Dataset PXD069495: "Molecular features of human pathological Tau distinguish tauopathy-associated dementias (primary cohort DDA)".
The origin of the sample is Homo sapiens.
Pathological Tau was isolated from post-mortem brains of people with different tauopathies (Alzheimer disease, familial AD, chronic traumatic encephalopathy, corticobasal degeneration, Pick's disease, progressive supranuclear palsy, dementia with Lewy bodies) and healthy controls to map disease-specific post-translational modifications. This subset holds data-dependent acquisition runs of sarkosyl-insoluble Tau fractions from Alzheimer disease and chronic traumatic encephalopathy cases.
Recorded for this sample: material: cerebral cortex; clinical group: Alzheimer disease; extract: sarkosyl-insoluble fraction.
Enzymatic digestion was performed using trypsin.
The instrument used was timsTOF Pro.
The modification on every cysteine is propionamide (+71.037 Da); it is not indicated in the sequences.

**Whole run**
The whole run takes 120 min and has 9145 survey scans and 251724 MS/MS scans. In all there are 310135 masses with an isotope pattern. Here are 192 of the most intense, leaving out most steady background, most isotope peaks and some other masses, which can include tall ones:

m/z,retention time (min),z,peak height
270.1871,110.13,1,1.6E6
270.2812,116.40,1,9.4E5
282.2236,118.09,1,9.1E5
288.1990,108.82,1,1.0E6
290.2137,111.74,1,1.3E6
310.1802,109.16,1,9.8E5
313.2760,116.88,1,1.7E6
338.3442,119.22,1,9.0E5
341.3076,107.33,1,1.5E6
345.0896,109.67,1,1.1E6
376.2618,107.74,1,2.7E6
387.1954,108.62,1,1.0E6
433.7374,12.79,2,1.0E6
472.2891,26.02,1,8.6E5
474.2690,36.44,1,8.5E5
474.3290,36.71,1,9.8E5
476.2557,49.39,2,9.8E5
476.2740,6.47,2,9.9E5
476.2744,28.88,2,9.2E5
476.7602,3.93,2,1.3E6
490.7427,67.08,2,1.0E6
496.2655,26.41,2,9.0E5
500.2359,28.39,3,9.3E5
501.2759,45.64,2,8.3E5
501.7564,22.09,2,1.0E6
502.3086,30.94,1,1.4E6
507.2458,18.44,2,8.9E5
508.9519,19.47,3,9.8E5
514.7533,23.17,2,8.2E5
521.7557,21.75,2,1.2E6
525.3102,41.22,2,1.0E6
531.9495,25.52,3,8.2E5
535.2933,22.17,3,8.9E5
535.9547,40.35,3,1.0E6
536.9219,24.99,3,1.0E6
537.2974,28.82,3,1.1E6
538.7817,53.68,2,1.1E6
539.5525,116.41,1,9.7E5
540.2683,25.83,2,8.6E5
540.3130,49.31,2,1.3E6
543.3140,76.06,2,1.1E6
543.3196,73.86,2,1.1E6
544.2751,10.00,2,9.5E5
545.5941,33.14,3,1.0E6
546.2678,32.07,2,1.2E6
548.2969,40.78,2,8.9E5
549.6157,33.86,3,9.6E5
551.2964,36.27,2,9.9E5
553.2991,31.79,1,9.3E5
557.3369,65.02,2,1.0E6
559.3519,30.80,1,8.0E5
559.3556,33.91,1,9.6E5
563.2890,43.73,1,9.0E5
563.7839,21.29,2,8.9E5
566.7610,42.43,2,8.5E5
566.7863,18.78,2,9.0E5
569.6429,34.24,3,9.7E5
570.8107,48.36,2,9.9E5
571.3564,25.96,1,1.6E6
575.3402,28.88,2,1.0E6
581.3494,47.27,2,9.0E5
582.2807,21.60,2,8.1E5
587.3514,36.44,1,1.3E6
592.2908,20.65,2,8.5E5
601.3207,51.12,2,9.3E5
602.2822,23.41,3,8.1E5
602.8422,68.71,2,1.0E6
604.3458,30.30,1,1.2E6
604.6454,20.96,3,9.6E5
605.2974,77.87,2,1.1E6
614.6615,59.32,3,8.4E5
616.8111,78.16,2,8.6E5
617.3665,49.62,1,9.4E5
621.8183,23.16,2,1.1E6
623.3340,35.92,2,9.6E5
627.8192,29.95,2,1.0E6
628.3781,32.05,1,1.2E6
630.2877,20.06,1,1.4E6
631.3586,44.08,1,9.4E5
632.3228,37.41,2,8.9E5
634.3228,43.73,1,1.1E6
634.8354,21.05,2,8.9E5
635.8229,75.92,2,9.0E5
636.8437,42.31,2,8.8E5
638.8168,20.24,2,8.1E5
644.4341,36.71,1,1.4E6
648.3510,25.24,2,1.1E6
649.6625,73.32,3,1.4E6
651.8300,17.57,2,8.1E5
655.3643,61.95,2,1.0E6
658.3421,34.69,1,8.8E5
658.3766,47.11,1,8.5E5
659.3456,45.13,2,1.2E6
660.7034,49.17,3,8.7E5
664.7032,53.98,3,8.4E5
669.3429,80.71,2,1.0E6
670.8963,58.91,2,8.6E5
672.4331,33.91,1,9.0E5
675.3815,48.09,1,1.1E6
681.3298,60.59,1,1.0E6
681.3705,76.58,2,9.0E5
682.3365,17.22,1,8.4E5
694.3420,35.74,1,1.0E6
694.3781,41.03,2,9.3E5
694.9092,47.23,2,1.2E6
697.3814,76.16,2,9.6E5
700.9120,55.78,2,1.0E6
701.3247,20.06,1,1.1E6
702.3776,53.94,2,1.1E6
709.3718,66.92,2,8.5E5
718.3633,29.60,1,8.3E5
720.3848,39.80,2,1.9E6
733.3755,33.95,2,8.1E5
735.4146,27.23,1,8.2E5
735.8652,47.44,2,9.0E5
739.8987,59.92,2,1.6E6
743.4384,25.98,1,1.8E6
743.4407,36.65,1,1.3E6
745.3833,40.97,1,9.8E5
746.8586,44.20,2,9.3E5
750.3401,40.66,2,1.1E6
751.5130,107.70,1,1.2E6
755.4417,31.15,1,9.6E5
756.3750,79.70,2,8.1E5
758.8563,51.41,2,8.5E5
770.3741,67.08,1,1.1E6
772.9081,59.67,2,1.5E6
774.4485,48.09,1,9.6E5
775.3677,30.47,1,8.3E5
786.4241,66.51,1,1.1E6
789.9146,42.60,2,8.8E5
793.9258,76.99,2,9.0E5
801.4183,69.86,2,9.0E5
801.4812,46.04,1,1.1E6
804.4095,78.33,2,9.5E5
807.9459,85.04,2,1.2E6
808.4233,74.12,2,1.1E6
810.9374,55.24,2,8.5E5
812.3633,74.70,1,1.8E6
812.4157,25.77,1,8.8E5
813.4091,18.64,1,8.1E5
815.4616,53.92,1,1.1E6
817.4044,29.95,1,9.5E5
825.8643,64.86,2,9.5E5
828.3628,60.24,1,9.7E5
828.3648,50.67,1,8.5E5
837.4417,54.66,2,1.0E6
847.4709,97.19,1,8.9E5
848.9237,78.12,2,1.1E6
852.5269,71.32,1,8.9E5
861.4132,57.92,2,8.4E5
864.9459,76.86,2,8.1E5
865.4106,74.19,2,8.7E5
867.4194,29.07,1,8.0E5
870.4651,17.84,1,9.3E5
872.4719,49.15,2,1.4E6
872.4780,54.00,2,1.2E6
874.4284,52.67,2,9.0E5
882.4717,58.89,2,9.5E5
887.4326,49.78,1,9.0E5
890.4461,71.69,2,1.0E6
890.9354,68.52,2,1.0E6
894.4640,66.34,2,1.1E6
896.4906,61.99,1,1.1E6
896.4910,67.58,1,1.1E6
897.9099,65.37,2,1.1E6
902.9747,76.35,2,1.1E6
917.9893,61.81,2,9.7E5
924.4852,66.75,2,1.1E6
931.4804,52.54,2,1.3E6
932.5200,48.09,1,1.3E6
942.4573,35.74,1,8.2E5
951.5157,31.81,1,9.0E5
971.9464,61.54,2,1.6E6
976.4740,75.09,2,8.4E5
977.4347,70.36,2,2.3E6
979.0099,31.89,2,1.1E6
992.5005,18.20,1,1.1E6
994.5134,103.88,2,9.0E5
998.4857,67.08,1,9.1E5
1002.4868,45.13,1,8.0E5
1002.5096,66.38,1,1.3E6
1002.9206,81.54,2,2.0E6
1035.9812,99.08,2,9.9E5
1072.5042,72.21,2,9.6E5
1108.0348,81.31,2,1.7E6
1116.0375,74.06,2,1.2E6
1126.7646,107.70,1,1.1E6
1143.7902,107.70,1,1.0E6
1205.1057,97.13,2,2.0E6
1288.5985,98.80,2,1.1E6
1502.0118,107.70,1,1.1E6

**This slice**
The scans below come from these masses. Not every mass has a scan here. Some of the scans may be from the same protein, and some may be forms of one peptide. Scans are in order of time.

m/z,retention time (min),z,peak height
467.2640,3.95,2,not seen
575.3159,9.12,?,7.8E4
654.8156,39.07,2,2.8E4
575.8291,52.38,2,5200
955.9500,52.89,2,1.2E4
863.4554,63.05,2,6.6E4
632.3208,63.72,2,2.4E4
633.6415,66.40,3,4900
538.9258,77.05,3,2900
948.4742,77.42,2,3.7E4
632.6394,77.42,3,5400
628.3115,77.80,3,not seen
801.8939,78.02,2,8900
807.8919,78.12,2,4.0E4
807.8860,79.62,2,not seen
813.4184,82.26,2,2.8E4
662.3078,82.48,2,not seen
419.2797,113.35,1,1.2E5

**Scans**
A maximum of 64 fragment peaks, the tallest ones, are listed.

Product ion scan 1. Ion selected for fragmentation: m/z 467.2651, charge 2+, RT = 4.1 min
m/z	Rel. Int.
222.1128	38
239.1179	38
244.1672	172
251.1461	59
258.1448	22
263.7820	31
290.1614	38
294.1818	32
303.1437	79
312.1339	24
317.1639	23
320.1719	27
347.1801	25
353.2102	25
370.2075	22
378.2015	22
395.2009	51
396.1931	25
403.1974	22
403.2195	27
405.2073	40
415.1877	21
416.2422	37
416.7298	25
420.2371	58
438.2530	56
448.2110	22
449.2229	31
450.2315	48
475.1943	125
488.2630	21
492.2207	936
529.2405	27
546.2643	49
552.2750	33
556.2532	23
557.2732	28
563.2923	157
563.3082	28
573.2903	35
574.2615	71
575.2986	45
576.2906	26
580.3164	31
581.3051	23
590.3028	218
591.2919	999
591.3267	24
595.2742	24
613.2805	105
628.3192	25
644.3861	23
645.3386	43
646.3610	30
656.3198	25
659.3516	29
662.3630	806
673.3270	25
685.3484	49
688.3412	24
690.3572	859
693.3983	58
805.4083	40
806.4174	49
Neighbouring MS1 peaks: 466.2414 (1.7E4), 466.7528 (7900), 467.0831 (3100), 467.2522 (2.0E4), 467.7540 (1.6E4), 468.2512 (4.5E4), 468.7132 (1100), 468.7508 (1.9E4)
Ions assigned: 244.1672 y(2) +PK, 320.1719 b(2) +YR, 492.2207 b(4) +GD, 591.2919 b(5) +V, 690.3572 b(6) +V, 303.1437 b(2)-17, 475.1943 b(4)-17, 574.2615 b(5)-17, 673.3270 b(6)-17, 563.2923 a(5), 662.3630 a(6)
Sequences that fit: {"YRGDVVPK": "90%"}
Source protein: Tubulin alpha-1B chain (TUBA1B, P68363) (or a close relative)

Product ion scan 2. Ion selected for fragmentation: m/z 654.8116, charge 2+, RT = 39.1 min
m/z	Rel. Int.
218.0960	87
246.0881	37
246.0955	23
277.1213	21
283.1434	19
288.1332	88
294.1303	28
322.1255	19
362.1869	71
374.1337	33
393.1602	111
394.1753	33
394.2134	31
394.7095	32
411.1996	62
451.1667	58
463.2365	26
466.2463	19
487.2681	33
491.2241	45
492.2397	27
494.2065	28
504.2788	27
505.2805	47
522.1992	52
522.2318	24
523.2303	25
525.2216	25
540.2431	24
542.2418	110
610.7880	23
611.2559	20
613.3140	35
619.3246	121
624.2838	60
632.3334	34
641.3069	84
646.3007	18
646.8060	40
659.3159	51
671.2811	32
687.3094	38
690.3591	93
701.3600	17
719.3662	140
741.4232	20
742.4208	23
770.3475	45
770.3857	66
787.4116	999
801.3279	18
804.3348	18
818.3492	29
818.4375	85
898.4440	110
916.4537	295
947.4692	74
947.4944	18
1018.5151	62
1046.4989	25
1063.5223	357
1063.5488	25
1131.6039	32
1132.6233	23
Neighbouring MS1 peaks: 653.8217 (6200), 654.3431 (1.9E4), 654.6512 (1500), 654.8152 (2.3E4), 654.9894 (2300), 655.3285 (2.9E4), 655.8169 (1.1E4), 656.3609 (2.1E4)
Ions assigned: 505.2805 y(4), 619.3246 y(5) +N, 690.3591 y(6) +A, 787.4116 y(7) +P, 394.2134 y(7)^2, 916.4537 y(8) +E, 1063.5223 y(9) +F, 246.0881 b(2) +AC, 393.1602 b(3) +F, 522.1992 b(4) +E, 804.3348 b(7) +PAN, 487.2681 y(4)-18, 770.3857 y(7)-17, 898.4440 y(8)-18, 1046.4989 y(9)-17, 218.0960 a(2), 494.2065 a(4), 646.3007 precursor-17^2, 411.1996 int PANQ, 451.1667 int CFE, 542.2418 int PANQM, 641.3069 int PANQMV
Sequences that fit: {"ACFEPANQMVK": "99%"}
Source protein: Tubulin alpha-1B chain (TUBA1B, P68363) (or a close relative)

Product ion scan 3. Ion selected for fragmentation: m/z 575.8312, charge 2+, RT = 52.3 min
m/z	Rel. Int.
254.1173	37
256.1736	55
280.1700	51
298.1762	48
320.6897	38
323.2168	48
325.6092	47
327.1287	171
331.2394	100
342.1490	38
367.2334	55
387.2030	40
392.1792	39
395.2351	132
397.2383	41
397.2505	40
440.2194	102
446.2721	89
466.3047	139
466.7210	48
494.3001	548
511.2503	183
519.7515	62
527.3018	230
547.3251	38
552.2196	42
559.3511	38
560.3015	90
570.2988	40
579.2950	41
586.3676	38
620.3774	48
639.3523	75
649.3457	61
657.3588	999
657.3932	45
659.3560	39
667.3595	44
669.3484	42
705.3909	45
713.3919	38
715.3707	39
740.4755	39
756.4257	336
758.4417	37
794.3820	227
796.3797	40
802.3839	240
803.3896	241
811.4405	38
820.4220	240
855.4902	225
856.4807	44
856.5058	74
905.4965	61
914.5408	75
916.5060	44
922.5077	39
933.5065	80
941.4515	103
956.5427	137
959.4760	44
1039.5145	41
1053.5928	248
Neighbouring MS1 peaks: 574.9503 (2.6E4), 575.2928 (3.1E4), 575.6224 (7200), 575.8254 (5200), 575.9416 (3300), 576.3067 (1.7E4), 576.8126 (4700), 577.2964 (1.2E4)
Ions assigned: 331.2394 y(3) +LAK, 560.3015 y(6) +GGD, 657.3588 y(7) +P, 756.4257 y(8) +V, 855.4902 y(9) +V, 956.5427 y(10) +T, 1053.5928 y(11) +P, 527.3018 y(11)^2, 395.2351 b(4), 494.3001 b(5) +V, 705.3909 b(8) +PGG, 820.4220 b(9) +D, 933.5065 b(10) +L, 639.3523 y(7)-18, 367.2334 a(4), 466.3047 a(5), 298.1762 int PTV, 327.1287 int PGGD, 511.2503 int PGGDLA
Sequences that fit: {"PPTVVPGGDLAK": "99%"}
Source protein: Tubulin alpha-1B chain (TUBA1B, P68363) (or a close relative)

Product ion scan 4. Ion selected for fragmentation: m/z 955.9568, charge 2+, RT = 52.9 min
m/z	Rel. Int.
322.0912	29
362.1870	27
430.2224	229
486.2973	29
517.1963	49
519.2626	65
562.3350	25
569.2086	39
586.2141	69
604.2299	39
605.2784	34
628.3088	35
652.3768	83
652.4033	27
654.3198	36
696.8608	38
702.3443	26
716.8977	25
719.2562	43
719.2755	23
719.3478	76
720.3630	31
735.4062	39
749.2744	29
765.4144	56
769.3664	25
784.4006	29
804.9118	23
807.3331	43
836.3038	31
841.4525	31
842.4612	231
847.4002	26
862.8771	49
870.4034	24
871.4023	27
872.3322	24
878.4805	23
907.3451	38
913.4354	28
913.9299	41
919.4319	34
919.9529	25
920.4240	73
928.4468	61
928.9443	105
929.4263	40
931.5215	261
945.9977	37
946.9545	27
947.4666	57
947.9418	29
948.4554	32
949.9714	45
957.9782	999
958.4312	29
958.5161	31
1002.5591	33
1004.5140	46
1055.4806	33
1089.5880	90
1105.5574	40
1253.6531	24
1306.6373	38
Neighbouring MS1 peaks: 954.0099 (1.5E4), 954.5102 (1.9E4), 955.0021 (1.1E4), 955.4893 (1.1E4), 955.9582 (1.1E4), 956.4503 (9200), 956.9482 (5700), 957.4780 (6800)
Ions assigned: 519.2626 y(4), 719.3478 y(6) +AE, 1004.5140 y(9) +TAI, 1105.5574 y(10) +T, 1306.6373 y(12) +SN, 920.4240 y(16)^2, 605.2784 b(5), 430.2224 y(3)-18, 628.3088 b(6)-64, 946.9545 precursor-18^2
Sequences that fit: {"AVCM[Oxidation]LSNTTAIAEAW[Oxidation]AR": "35%"}
Source protein: Tubulin alpha-1B chain (TUBA1B, P68363) (or a close relative), if the peptide is right

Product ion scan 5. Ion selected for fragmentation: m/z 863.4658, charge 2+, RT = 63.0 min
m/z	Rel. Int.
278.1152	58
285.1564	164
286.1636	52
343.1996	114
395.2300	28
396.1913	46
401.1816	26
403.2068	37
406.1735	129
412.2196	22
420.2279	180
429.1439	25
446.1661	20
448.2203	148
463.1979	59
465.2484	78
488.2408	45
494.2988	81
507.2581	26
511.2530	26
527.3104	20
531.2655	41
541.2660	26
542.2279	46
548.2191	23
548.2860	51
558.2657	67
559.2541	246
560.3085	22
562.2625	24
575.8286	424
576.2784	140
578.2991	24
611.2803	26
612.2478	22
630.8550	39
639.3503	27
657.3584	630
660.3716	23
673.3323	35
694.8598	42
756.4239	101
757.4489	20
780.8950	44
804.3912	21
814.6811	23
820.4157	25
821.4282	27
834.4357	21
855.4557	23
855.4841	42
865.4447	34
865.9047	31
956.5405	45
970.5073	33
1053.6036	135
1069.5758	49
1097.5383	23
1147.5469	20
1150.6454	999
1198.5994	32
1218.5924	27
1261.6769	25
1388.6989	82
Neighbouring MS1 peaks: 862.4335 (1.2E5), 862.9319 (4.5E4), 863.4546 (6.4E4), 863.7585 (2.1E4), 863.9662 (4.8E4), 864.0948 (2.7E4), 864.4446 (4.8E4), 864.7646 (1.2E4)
Against scan 3, the neutral mass is about 575.27 Da heavier. Shared peaks include scan 3's y(6), y(7), y(8), y(9), y(10), y(11) and y(11)^2. Shifted by that mass: that scan's b(4) to 970.5073 (b(9) here), b(5) to 1069.5758 (b(10) here).
Ions assigned: 560.3085 y(6), 657.3584 y(7) +P, 756.4239 y(8) +V, 855.4841 y(9) +V, 956.5405 y(10) +T, 1053.6036 y(11) +P, 527.3104 y(11)^2, 1150.6454 y(12) +P, 575.8286 y(12)^2, 285.1564 b(3) +GIN, 448.2203 b(4) +Y, 576.2784 b(5) +Q, 673.3323 b(6) +P, 970.5073 b(9) +PTV, 1069.5758 b(10) +V, 639.3503 y(7)-18, 1261.6769 y(13)-17, 630.8550 y(13)-18^2, 558.2657 b(5)-18, 559.2541 b(5)-17, 420.2279 a(4), 548.2860 a(5), 278.1152 int NY, 395.2300 int PPTV, 406.1735 int NYQ, 494.2988 int PPTVV, 511.2530 int PGGDLA
Sequences that fit: {"GINYQPPTVVPGGDLAK": "99%"}
Source protein: Tubulin alpha-1B chain (TUBA1B, P68363) (or a close relative)

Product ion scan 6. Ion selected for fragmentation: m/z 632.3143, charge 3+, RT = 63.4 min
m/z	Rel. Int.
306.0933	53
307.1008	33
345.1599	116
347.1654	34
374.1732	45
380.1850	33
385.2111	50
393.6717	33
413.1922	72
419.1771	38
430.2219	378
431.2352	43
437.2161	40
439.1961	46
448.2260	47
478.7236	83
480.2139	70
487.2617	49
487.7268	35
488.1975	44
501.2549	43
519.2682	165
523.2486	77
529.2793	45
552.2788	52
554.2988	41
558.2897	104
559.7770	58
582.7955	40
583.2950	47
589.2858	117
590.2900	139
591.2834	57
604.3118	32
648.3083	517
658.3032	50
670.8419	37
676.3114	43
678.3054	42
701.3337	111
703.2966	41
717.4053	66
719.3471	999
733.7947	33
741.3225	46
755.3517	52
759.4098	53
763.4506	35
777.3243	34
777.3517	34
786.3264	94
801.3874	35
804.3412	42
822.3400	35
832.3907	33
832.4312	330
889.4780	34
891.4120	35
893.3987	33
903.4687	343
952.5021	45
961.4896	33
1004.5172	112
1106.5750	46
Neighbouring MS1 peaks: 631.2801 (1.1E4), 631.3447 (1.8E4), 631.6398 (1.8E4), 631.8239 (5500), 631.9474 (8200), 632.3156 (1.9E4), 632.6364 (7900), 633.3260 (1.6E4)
Ions assigned: 448.2260 y(3) +W[Oxidation]AR, 519.2682 y(4) +A, 648.3083 y(5) +E, 719.3471 y(6) +A, 832.4312 y(7) +I, 903.4687 y(8) +A, 1004.5172 y(9) +T, 345.1599 b(3) +AVC, 589.2858 b(5) +ML, 676.3114 b(6) +S, 891.4120 b(8) +NT, 430.2219 y(3)-18, 501.2549 y(4)-18, 701.3337 y(6)-18, 658.3032 b(6)-18, 306.0933 int CM, 385.2111 int AIAE, 419.1771 int CML
Sequences that fit: {"AVCMLSNTTAIAEAW[Oxidation]AR": "70%"}
Source protein: Tubulin alpha-1B chain (TUBA1B, P68363) (or a close relative), if the peptide is right

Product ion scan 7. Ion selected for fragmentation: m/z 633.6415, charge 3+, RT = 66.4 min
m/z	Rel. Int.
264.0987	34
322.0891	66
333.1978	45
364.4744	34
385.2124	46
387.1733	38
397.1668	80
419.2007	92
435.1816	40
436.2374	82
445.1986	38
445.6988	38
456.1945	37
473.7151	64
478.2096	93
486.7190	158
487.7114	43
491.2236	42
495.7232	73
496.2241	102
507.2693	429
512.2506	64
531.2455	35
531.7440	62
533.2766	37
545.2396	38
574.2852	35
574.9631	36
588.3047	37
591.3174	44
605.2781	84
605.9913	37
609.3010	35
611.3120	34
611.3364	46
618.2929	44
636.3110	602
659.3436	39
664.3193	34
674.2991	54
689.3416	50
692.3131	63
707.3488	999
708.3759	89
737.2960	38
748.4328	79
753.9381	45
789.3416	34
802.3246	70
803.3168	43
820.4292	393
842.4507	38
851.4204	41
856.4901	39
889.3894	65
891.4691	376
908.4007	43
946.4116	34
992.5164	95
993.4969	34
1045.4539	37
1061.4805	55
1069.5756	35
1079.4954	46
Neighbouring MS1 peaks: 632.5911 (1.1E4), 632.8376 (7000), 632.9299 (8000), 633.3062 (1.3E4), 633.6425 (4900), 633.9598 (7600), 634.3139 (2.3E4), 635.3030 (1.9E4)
Ions assigned: 507.2693 y(4), 636.3110 y(5) +E, 707.3488 y(6) +A, 820.4292 y(7) +I, 891.4691 y(8) +A, 992.5164 y(9) +T, 605.2781 b(5), 692.3131 b(6) +S, 1079.4954 b(10), 419.2007 y(3)-17, 689.3416 y(6)-18, 674.2991 b(6)-18, 889.3894 b(8)-18, 1061.4805 b(10)-18, 664.3193 a(6), 322.0891 int CM[Oxidation]
Sequences that fit: {"AVCM[Oxidation]LSNTTAIAEAW[Trp->Kynurenin]AR": "85%"}
Source protein: Tubulin alpha-1B chain (TUBA1B, P68363) (or a close relative)

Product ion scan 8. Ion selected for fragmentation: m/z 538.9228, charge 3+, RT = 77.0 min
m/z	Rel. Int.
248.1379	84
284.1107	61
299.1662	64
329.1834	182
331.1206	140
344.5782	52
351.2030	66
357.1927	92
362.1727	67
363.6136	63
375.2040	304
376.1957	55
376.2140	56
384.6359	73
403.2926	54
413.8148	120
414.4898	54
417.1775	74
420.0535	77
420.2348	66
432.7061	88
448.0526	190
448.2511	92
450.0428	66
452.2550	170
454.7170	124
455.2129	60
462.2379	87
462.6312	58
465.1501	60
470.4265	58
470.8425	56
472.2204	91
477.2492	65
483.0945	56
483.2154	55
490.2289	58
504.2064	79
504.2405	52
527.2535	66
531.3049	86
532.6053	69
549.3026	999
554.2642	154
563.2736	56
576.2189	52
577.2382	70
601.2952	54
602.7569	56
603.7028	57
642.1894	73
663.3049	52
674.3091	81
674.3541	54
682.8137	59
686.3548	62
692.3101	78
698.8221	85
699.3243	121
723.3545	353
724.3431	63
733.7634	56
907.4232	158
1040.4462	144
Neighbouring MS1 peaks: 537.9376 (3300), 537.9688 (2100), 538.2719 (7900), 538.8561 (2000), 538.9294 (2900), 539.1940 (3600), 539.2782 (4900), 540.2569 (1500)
Ions assigned: 351.2030 y(3) +GFK, 452.2550 y(4) +T, 549.3026 y(5) +P, 723.3545 y(6) +C, 362.1727 y(6)^2, 1040.4462 y(8) +DW[Oxidation], 472.2204 y(11)^3 +QFV, 329.1834 b(3) +SIQ, 907.4232 y(7)-18, 698.8221 y(11)-18^2, 699.3243 y(11)-17^2, 375.2040 int QFV, 417.1775 int VDW[Oxidation], 490.2289 int QFVD
Sequences that fit: {"SIQFVDW[Oxidation]CPTGFK": "70%"}
Source protein: Tubulin alpha-1B chain (TUBA1B, P68363) (or a close relative), if the peptide is right

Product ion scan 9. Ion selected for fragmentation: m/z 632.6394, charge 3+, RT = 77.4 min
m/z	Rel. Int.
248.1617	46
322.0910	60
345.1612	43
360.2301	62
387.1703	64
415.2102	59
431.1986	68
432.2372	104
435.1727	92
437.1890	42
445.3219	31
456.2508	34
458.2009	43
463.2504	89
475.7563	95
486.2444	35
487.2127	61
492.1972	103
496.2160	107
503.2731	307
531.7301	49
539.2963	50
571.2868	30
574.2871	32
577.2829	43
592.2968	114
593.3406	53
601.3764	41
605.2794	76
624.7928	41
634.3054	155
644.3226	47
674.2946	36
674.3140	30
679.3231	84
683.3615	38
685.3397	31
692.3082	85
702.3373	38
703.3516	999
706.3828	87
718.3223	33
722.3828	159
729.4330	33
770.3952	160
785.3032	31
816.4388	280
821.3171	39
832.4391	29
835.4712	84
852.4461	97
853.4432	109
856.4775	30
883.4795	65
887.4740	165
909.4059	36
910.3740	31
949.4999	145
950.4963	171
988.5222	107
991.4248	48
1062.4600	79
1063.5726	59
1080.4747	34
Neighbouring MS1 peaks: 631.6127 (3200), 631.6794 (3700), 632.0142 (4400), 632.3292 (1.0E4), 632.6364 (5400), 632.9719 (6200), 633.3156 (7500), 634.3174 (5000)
Ions assigned: 432.2372 y(3) +WAR, 503.2731 y(4) +A, 703.3516 y(6) +AE, 816.4388 y(7) +I, 887.4740 y(8) +A, 988.5222 y(9) +T, 345.1612 b(3) +AVC, 492.1972 b(4) +M[Oxidation], 605.2794 b(5) +L, 692.3082 b(6) +S, 1080.4747 b(10), 415.2102 y(3)-17, 486.2444 y(4)-17, 685.3397 y(6)-18, 674.2946 b(6)-18, 991.4248 b(9)-18, 1062.4600 b(10)-18, 577.2829 a(5), 322.0910 int CM[Oxidation], 435.1727 int CM[Oxidation]L, 458.2009 int AEAW
Sequences that fit: {"AVCM[Oxidation]LSN[Deamidated]TTAIAEAWAR": "95%"}
Source protein: Tubulin alpha-1B chain (TUBA1B, P68363) (or a close relative)

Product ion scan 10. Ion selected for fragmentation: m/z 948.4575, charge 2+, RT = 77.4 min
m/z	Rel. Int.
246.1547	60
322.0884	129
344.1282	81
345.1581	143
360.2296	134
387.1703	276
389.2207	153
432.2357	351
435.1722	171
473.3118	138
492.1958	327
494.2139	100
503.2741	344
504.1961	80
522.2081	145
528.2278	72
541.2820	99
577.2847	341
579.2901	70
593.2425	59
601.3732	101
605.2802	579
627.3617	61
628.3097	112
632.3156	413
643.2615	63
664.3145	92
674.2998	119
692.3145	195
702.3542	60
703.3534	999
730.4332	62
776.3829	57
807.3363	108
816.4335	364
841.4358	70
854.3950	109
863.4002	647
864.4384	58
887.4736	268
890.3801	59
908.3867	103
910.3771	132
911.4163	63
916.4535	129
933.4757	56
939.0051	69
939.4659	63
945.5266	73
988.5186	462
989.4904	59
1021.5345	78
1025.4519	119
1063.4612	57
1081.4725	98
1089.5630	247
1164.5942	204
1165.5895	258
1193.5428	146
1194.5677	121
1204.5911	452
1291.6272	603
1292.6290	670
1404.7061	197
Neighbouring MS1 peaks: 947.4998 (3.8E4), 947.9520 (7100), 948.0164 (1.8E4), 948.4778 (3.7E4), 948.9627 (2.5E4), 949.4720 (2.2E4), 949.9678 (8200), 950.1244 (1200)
The same neutral mass as scan 9, at another charge and at about the same time. Recurring here: that scan's b(5), b(6), y(3), y(4), y(6), y(7), y(8) and y(9).
Ions assigned: 246.1547 y(2) +AR, 432.2357 y(3) +W, 503.2741 y(4) +A, 632.3156 y(5) +E, 703.3534 y(6) +A, 816.4335 y(7) +I, 887.4736 y(8) +A, 988.5186 y(9) +T, 1089.5630 y(10) +T, 1204.5911 y(11) +N[Deamidated], 1291.6272 y(12) +S, 1404.7061 y(13) +L, 776.3829 y(14)^2 +M[Oxidation], 863.4002 y(15)^2 +C, 345.1581 b(3) +AVC, 492.1958 b(4) +M[Oxidation], 605.2802 b(5) +L, 692.3145 b(6) +S, 807.3363 b(7) +N[Deamidated], 908.3867 b(8) +T, 1193.5428 b(11) +TAI, 854.3950 y(15)-18^2, 541.2820 b(5)-64, 628.3097 b(6)-64, 674.2998 b(6)-18, 890.3801 b(8)-18, 1063.4612 b(10)-17, 577.2847 a(5), 664.3145 a(6), 916.4535 precursor-64^2, 322.0884 int CM[Oxidation], 435.1722 int CM[Oxidation]L, 522.2081 int CM[Oxidation]LS, 1292.6290 y(12) 13C
Sequences that fit: {"AVCM[Oxidation]LSN[Deamidated]TTAIAEAWAR": "99%"}
Source protein: Tubulin alpha-1B chain (TUBA1B, P68363) (or a close relative)

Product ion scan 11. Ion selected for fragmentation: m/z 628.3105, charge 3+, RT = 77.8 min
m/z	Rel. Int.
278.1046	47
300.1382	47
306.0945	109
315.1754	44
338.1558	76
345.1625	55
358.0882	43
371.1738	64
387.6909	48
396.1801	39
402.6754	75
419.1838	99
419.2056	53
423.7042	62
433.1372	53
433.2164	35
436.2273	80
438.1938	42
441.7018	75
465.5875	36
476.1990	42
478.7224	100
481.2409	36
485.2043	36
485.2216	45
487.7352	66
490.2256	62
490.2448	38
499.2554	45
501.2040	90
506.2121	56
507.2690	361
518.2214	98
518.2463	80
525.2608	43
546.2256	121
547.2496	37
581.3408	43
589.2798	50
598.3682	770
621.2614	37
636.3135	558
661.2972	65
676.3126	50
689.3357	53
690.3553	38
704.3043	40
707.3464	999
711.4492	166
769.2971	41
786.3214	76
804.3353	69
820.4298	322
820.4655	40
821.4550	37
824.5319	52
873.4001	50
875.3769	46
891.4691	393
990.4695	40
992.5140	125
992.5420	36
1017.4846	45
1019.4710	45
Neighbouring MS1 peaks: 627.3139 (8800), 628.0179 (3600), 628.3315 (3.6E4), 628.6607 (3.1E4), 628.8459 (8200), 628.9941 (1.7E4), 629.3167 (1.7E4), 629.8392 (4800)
Relative to scan 7, this peptide measures about 15.99 Da lighter. The peaks in common include that scan's y(4), y(5), y(6), y(7), y(8) and y(9). Moved by the same mass: scan 7's b(5) to 589.2798, b(6) to 676.3126.
Ions assigned: 436.2273 y(3) +W[Trp->Kynurenin]AR, 507.2690 y(4) +A, 636.3135 y(5) +E, 707.3464 y(6) +A, 820.4298 y(7) +I, 891.4691 y(8) +A, 992.5140 y(9) +T, 345.1625 b(3) +AVC, 476.1990 b(4) +M, 589.2798 b(5) +L, 676.3126 b(6) +S, 419.2056 y(3)-17, 490.2448 y(4)-17, 689.3357 y(6)-18, 873.4001 b(8)-18, 306.0945 int CM, 506.2121 int CMLS, 518.2463 int VCML
Sequences that fit: {"AVCMLSNTTAIAEAW[Trp->Kynurenin]AR": "85%"}
Source protein: Tubulin alpha-1B chain (TUBA1B, P68363) (or a close relative)

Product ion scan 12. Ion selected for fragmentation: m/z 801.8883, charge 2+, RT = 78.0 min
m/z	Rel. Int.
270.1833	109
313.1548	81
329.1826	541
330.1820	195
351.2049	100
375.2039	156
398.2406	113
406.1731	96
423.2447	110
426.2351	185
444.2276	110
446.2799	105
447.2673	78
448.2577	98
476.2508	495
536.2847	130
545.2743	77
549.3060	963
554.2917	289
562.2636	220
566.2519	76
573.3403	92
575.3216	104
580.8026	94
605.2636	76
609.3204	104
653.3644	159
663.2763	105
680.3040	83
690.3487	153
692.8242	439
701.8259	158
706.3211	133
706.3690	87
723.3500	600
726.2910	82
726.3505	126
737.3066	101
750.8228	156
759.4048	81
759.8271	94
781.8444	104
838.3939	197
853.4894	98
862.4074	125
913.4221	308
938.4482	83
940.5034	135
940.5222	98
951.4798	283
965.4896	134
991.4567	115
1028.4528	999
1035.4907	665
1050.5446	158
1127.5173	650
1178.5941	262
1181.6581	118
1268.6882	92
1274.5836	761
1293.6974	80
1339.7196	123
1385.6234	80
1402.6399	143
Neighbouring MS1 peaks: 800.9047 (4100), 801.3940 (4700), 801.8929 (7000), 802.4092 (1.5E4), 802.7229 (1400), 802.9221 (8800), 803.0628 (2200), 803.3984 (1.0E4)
Ions assigned: 351.2049 y(3) +GFK, 549.3060 y(5) +PT, 723.3500 y(6) +C, 913.4221 y(7) +W[Trp->Kynurenin], 1028.4528 y(8) +D, 1127.5173 y(9) +V, 1274.5836 y(10) +F, 1402.6399 y(11) +Q, 701.8259 y(11)^2, 329.1826 b(3) +SIQ, 476.2508 b(4) +F, 575.3216 b(5) +V, 690.3487 b(6) +D, 706.3211 y(6)-17, 1385.6234 y(11)-17, 692.8242 y(11)-18^2, 862.4074 b(7)-18, 448.2577 a(4), 375.2039 int QFV
Sequences that fit: {"SIQFVDW[Trp->Kynurenin]CPTGFK": "90%"}
Source protein: Tubulin alpha-1B chain (TUBA1B, P68363) (or a close relative)

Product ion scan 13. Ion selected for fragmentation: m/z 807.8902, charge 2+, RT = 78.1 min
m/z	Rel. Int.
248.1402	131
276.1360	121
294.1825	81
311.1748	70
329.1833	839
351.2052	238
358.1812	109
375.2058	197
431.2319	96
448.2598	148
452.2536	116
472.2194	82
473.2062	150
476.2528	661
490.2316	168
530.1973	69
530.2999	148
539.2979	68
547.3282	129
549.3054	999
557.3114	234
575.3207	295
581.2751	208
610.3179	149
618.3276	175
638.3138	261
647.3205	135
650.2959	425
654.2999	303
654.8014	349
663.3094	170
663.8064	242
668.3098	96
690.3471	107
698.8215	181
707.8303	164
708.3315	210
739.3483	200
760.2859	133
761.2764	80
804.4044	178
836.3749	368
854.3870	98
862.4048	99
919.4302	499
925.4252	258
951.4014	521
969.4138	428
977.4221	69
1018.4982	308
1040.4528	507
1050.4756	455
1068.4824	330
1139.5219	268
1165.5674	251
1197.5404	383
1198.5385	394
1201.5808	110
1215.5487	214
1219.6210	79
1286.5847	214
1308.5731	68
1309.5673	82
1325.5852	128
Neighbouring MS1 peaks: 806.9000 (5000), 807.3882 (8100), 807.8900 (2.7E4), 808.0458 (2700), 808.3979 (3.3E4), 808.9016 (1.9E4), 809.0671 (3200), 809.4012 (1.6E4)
Ions assigned: 294.1825 y(2) +FK, 351.2052 y(3) +G, 452.2536 y(4) +T, 739.3483 y(6) +CP[Oxidation], 925.4252 y(7) +W, 1040.4528 y(8) +D, 1139.5219 y(9) +V, 1286.5847 y(10) +F, 707.8303 y(11)^2 +Q, 329.1833 b(3) +SIQ, 476.2528 b(4) +F, 575.3207 b(5) +V, 690.3471 b(6) +D, 1050.4756 b(8) +WC, 698.8215 y(11)-18^2, 311.1748 b(3)-18, 557.3114 b(5)-18, 448.2598 a(4), 547.3282 a(5), 375.2058 int QFV, 490.2316 int QFVD, 708.3315 y(11)^2 13C
Sequences that fit: {"SIQFVDWCP[Oxidation]TGFK": "45%", "SIQFVDW[Oxidation]CPTGFK": "40%"}
Source protein: Tubulin alpha-1B chain (TUBA1B, P68363) (or a close relative)

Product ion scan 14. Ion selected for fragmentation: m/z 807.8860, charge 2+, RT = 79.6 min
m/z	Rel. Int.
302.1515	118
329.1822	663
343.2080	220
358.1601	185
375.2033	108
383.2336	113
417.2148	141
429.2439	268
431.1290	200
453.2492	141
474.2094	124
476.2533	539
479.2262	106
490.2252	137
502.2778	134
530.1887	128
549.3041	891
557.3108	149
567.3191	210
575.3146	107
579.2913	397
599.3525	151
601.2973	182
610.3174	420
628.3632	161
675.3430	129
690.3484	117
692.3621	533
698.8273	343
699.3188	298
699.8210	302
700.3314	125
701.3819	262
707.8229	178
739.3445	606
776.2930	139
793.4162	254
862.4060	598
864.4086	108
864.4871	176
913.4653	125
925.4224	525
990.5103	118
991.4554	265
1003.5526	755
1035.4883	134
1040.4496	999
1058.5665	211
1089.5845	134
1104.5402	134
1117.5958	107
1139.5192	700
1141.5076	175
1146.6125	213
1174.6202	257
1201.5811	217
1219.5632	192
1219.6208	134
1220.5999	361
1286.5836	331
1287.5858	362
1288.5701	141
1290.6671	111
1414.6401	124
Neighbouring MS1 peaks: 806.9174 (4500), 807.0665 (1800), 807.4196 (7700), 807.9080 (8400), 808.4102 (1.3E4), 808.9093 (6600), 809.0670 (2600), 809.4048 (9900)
Ions assigned: 739.3445 y(6), 925.4224 y(7) +W, 1040.4496 y(8) +D, 1139.5192 y(9) +V, 1286.5836 y(10) +F, 1414.6401 y(11) +Q, 707.8229 y(11)^2, 329.1822 b(3) +SIQ, 476.2533 b(4) +F, 575.3146 b(5) +V, 690.3484 b(6) +D, 698.8273 y(11)-18^2, 699.3188 y(11)-17^2, 557.3108 b(5)-18, 375.2033 int QFV, 699.8210 y(11)-17^2 13C, 1287.5858 y(10) 13C
Sequences that fit: {"SIQFVDWCP[Oxidation]TGFK": "40%", "SIQFVDW[Oxidation]CPTGFK": "35%"}
Source protein: Tubulin alpha-1B chain (TUBA1B, P68363) (or a close relative), if the peptide is right

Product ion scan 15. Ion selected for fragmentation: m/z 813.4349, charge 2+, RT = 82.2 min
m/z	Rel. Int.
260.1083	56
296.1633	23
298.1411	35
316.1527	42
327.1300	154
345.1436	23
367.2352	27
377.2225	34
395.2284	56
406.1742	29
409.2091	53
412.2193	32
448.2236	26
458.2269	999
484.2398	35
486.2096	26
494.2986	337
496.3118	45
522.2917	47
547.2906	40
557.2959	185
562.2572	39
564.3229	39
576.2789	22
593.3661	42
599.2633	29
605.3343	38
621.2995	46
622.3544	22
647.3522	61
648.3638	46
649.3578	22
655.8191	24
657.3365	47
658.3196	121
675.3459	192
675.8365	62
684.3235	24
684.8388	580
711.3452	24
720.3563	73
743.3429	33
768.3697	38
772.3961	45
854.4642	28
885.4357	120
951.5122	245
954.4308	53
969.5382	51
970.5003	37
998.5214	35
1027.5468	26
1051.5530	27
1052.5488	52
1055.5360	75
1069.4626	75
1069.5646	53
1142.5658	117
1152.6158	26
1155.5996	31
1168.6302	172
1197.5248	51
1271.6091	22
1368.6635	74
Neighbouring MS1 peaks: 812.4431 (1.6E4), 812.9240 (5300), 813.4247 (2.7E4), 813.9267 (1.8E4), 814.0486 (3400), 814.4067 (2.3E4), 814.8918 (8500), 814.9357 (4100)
Ions assigned: 458.2269 y(5), 557.2959 y(6) +V, 854.4642 y(9) +PTV, 951.5122 y(10) +P, 547.2906 b(5), 675.3459 b(6) +Q, 772.3961 b(7) +P, 970.5003 b(9) +PT, 1069.5646 b(10) +V, 1168.6302 b(11) +V, 657.3365 b(6)-18, 658.3196 b(6)-17, 1051.5530 b(10)-18, 1052.5488 b(10)-17, 647.3522 a(6), 296.1633 int PPT, 327.1300 int PGGD, 395.2284 int PPTV, 406.1742 int NYQ, 494.2986 int PPTVV
Sequences that fit: {"VGINYQPPTVVPGGDL": "90%"}
Source protein: Tubulin alpha-1B chain (TUBA1B, P68363) (or a close relative)

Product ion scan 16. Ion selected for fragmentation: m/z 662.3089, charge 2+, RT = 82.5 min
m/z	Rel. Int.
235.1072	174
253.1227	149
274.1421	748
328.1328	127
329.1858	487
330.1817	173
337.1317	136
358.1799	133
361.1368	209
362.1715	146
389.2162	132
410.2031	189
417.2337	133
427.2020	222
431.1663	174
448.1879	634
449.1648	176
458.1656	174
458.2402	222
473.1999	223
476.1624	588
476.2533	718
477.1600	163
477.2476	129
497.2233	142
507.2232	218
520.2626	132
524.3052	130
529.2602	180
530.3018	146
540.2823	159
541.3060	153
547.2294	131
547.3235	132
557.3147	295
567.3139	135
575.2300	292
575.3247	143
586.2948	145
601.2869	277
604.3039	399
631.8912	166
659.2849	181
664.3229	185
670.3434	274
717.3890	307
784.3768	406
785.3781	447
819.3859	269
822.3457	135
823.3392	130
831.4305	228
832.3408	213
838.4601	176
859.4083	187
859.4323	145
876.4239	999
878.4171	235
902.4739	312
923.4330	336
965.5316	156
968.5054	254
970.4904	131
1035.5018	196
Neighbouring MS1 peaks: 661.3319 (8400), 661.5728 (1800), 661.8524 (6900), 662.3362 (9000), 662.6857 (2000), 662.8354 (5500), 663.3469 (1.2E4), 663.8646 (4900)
Compared with scan 12, the neutral mass is about 279.16 Da lighter. The peaks in common include that scan's b(3), b(4) and b(5).
Ions assigned: 274.1421 y(3) +PTG, 448.1879 y(4) +C, 329.1858 b(3) +SIQ, 476.2533 b(4) +F, 575.3247 b(5) +V, 876.4239 b(7) +DW, 458.2402 b(4)-18, 557.3147 b(5)-18, 859.4083 b(7)-17, 362.1715 int FVD, 476.1624 int DWC, 575.2300 int VDWC
Sequences that fit: {"SIQFVDWCPTG": "99%"}
Source protein: Tubulin alpha-1B chain (TUBA1B, P68363) (or a close relative)

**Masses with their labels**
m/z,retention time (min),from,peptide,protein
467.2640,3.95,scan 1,YRGDVVPK,TUBA1B (or a close relative)
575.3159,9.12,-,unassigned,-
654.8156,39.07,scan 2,ACFEPANQMVK,TUBA1B (or a close relative)
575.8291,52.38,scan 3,PPTVVPGGDLAK,TUBA1B (or a close relative)
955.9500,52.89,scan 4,AVCM[Oxidation]LSNTTAIAEAW[Oxidation]AR (only a guess),"TUBA1B (or a close relative), if the peptide is right"
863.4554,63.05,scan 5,GINYQPPTVVPGGDLAK,TUBA1B (or a close relative)
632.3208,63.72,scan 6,AVCMLSNTTAIAEAW[Oxidation]AR (uncertain),"TUBA1B (or a close relative), if the peptide is right"
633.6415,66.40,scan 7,AVCM[Oxidation]LSNTTAIAEAW[Trp->Kynurenin]AR,TUBA1B (or a close relative)
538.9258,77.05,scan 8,SIQFVDW[Oxidation]CPTGFK (uncertain),"TUBA1B (or a close relative), if the peptide is right"
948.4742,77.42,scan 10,AVCM[Oxidation]LSN[Deamidated]TTAIAEAWAR,TUBA1B (or a close relative)
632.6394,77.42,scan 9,AVCM[Oxidation]LSN[Deamidated]TTAIAEAWAR,TUBA1B (or a close relative)
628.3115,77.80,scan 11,AVCMLSNTTAIAEAW[Trp->Kynurenin]AR,TUBA1B (or a close relative)
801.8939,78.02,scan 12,SIQFVDW[Trp->Kynurenin]CPTGFK,TUBA1B (or a close relative)
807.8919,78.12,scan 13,SIQFVDWCP[Oxidation]TGFK (site uncertain),TUBA1B (or a close relative)
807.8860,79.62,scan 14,SIQFVDWCP[Oxidation]TGFK (only a guess),"TUBA1B (or a close relative), if the peptide is right"
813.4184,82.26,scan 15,VGINYQPPTVVPGGDL,TUBA1B (or a close relative)
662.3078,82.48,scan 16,SIQFVDWCPTG,TUBA1B (or a close relative)
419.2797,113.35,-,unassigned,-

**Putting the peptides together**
- Scans 1, 2, 3, 5, 7, 9, 10, 11, 12, 13, 15 and 16: 8 peptides of Tubulin alpha-1B chain (TUBA1B, P68363). These scans cover residues 294-304, 319-326, 340-370 and 374-390 of its 451 residues. Each could also come from a close relative. Scans 4, 6, 8 and 14 may belong here too.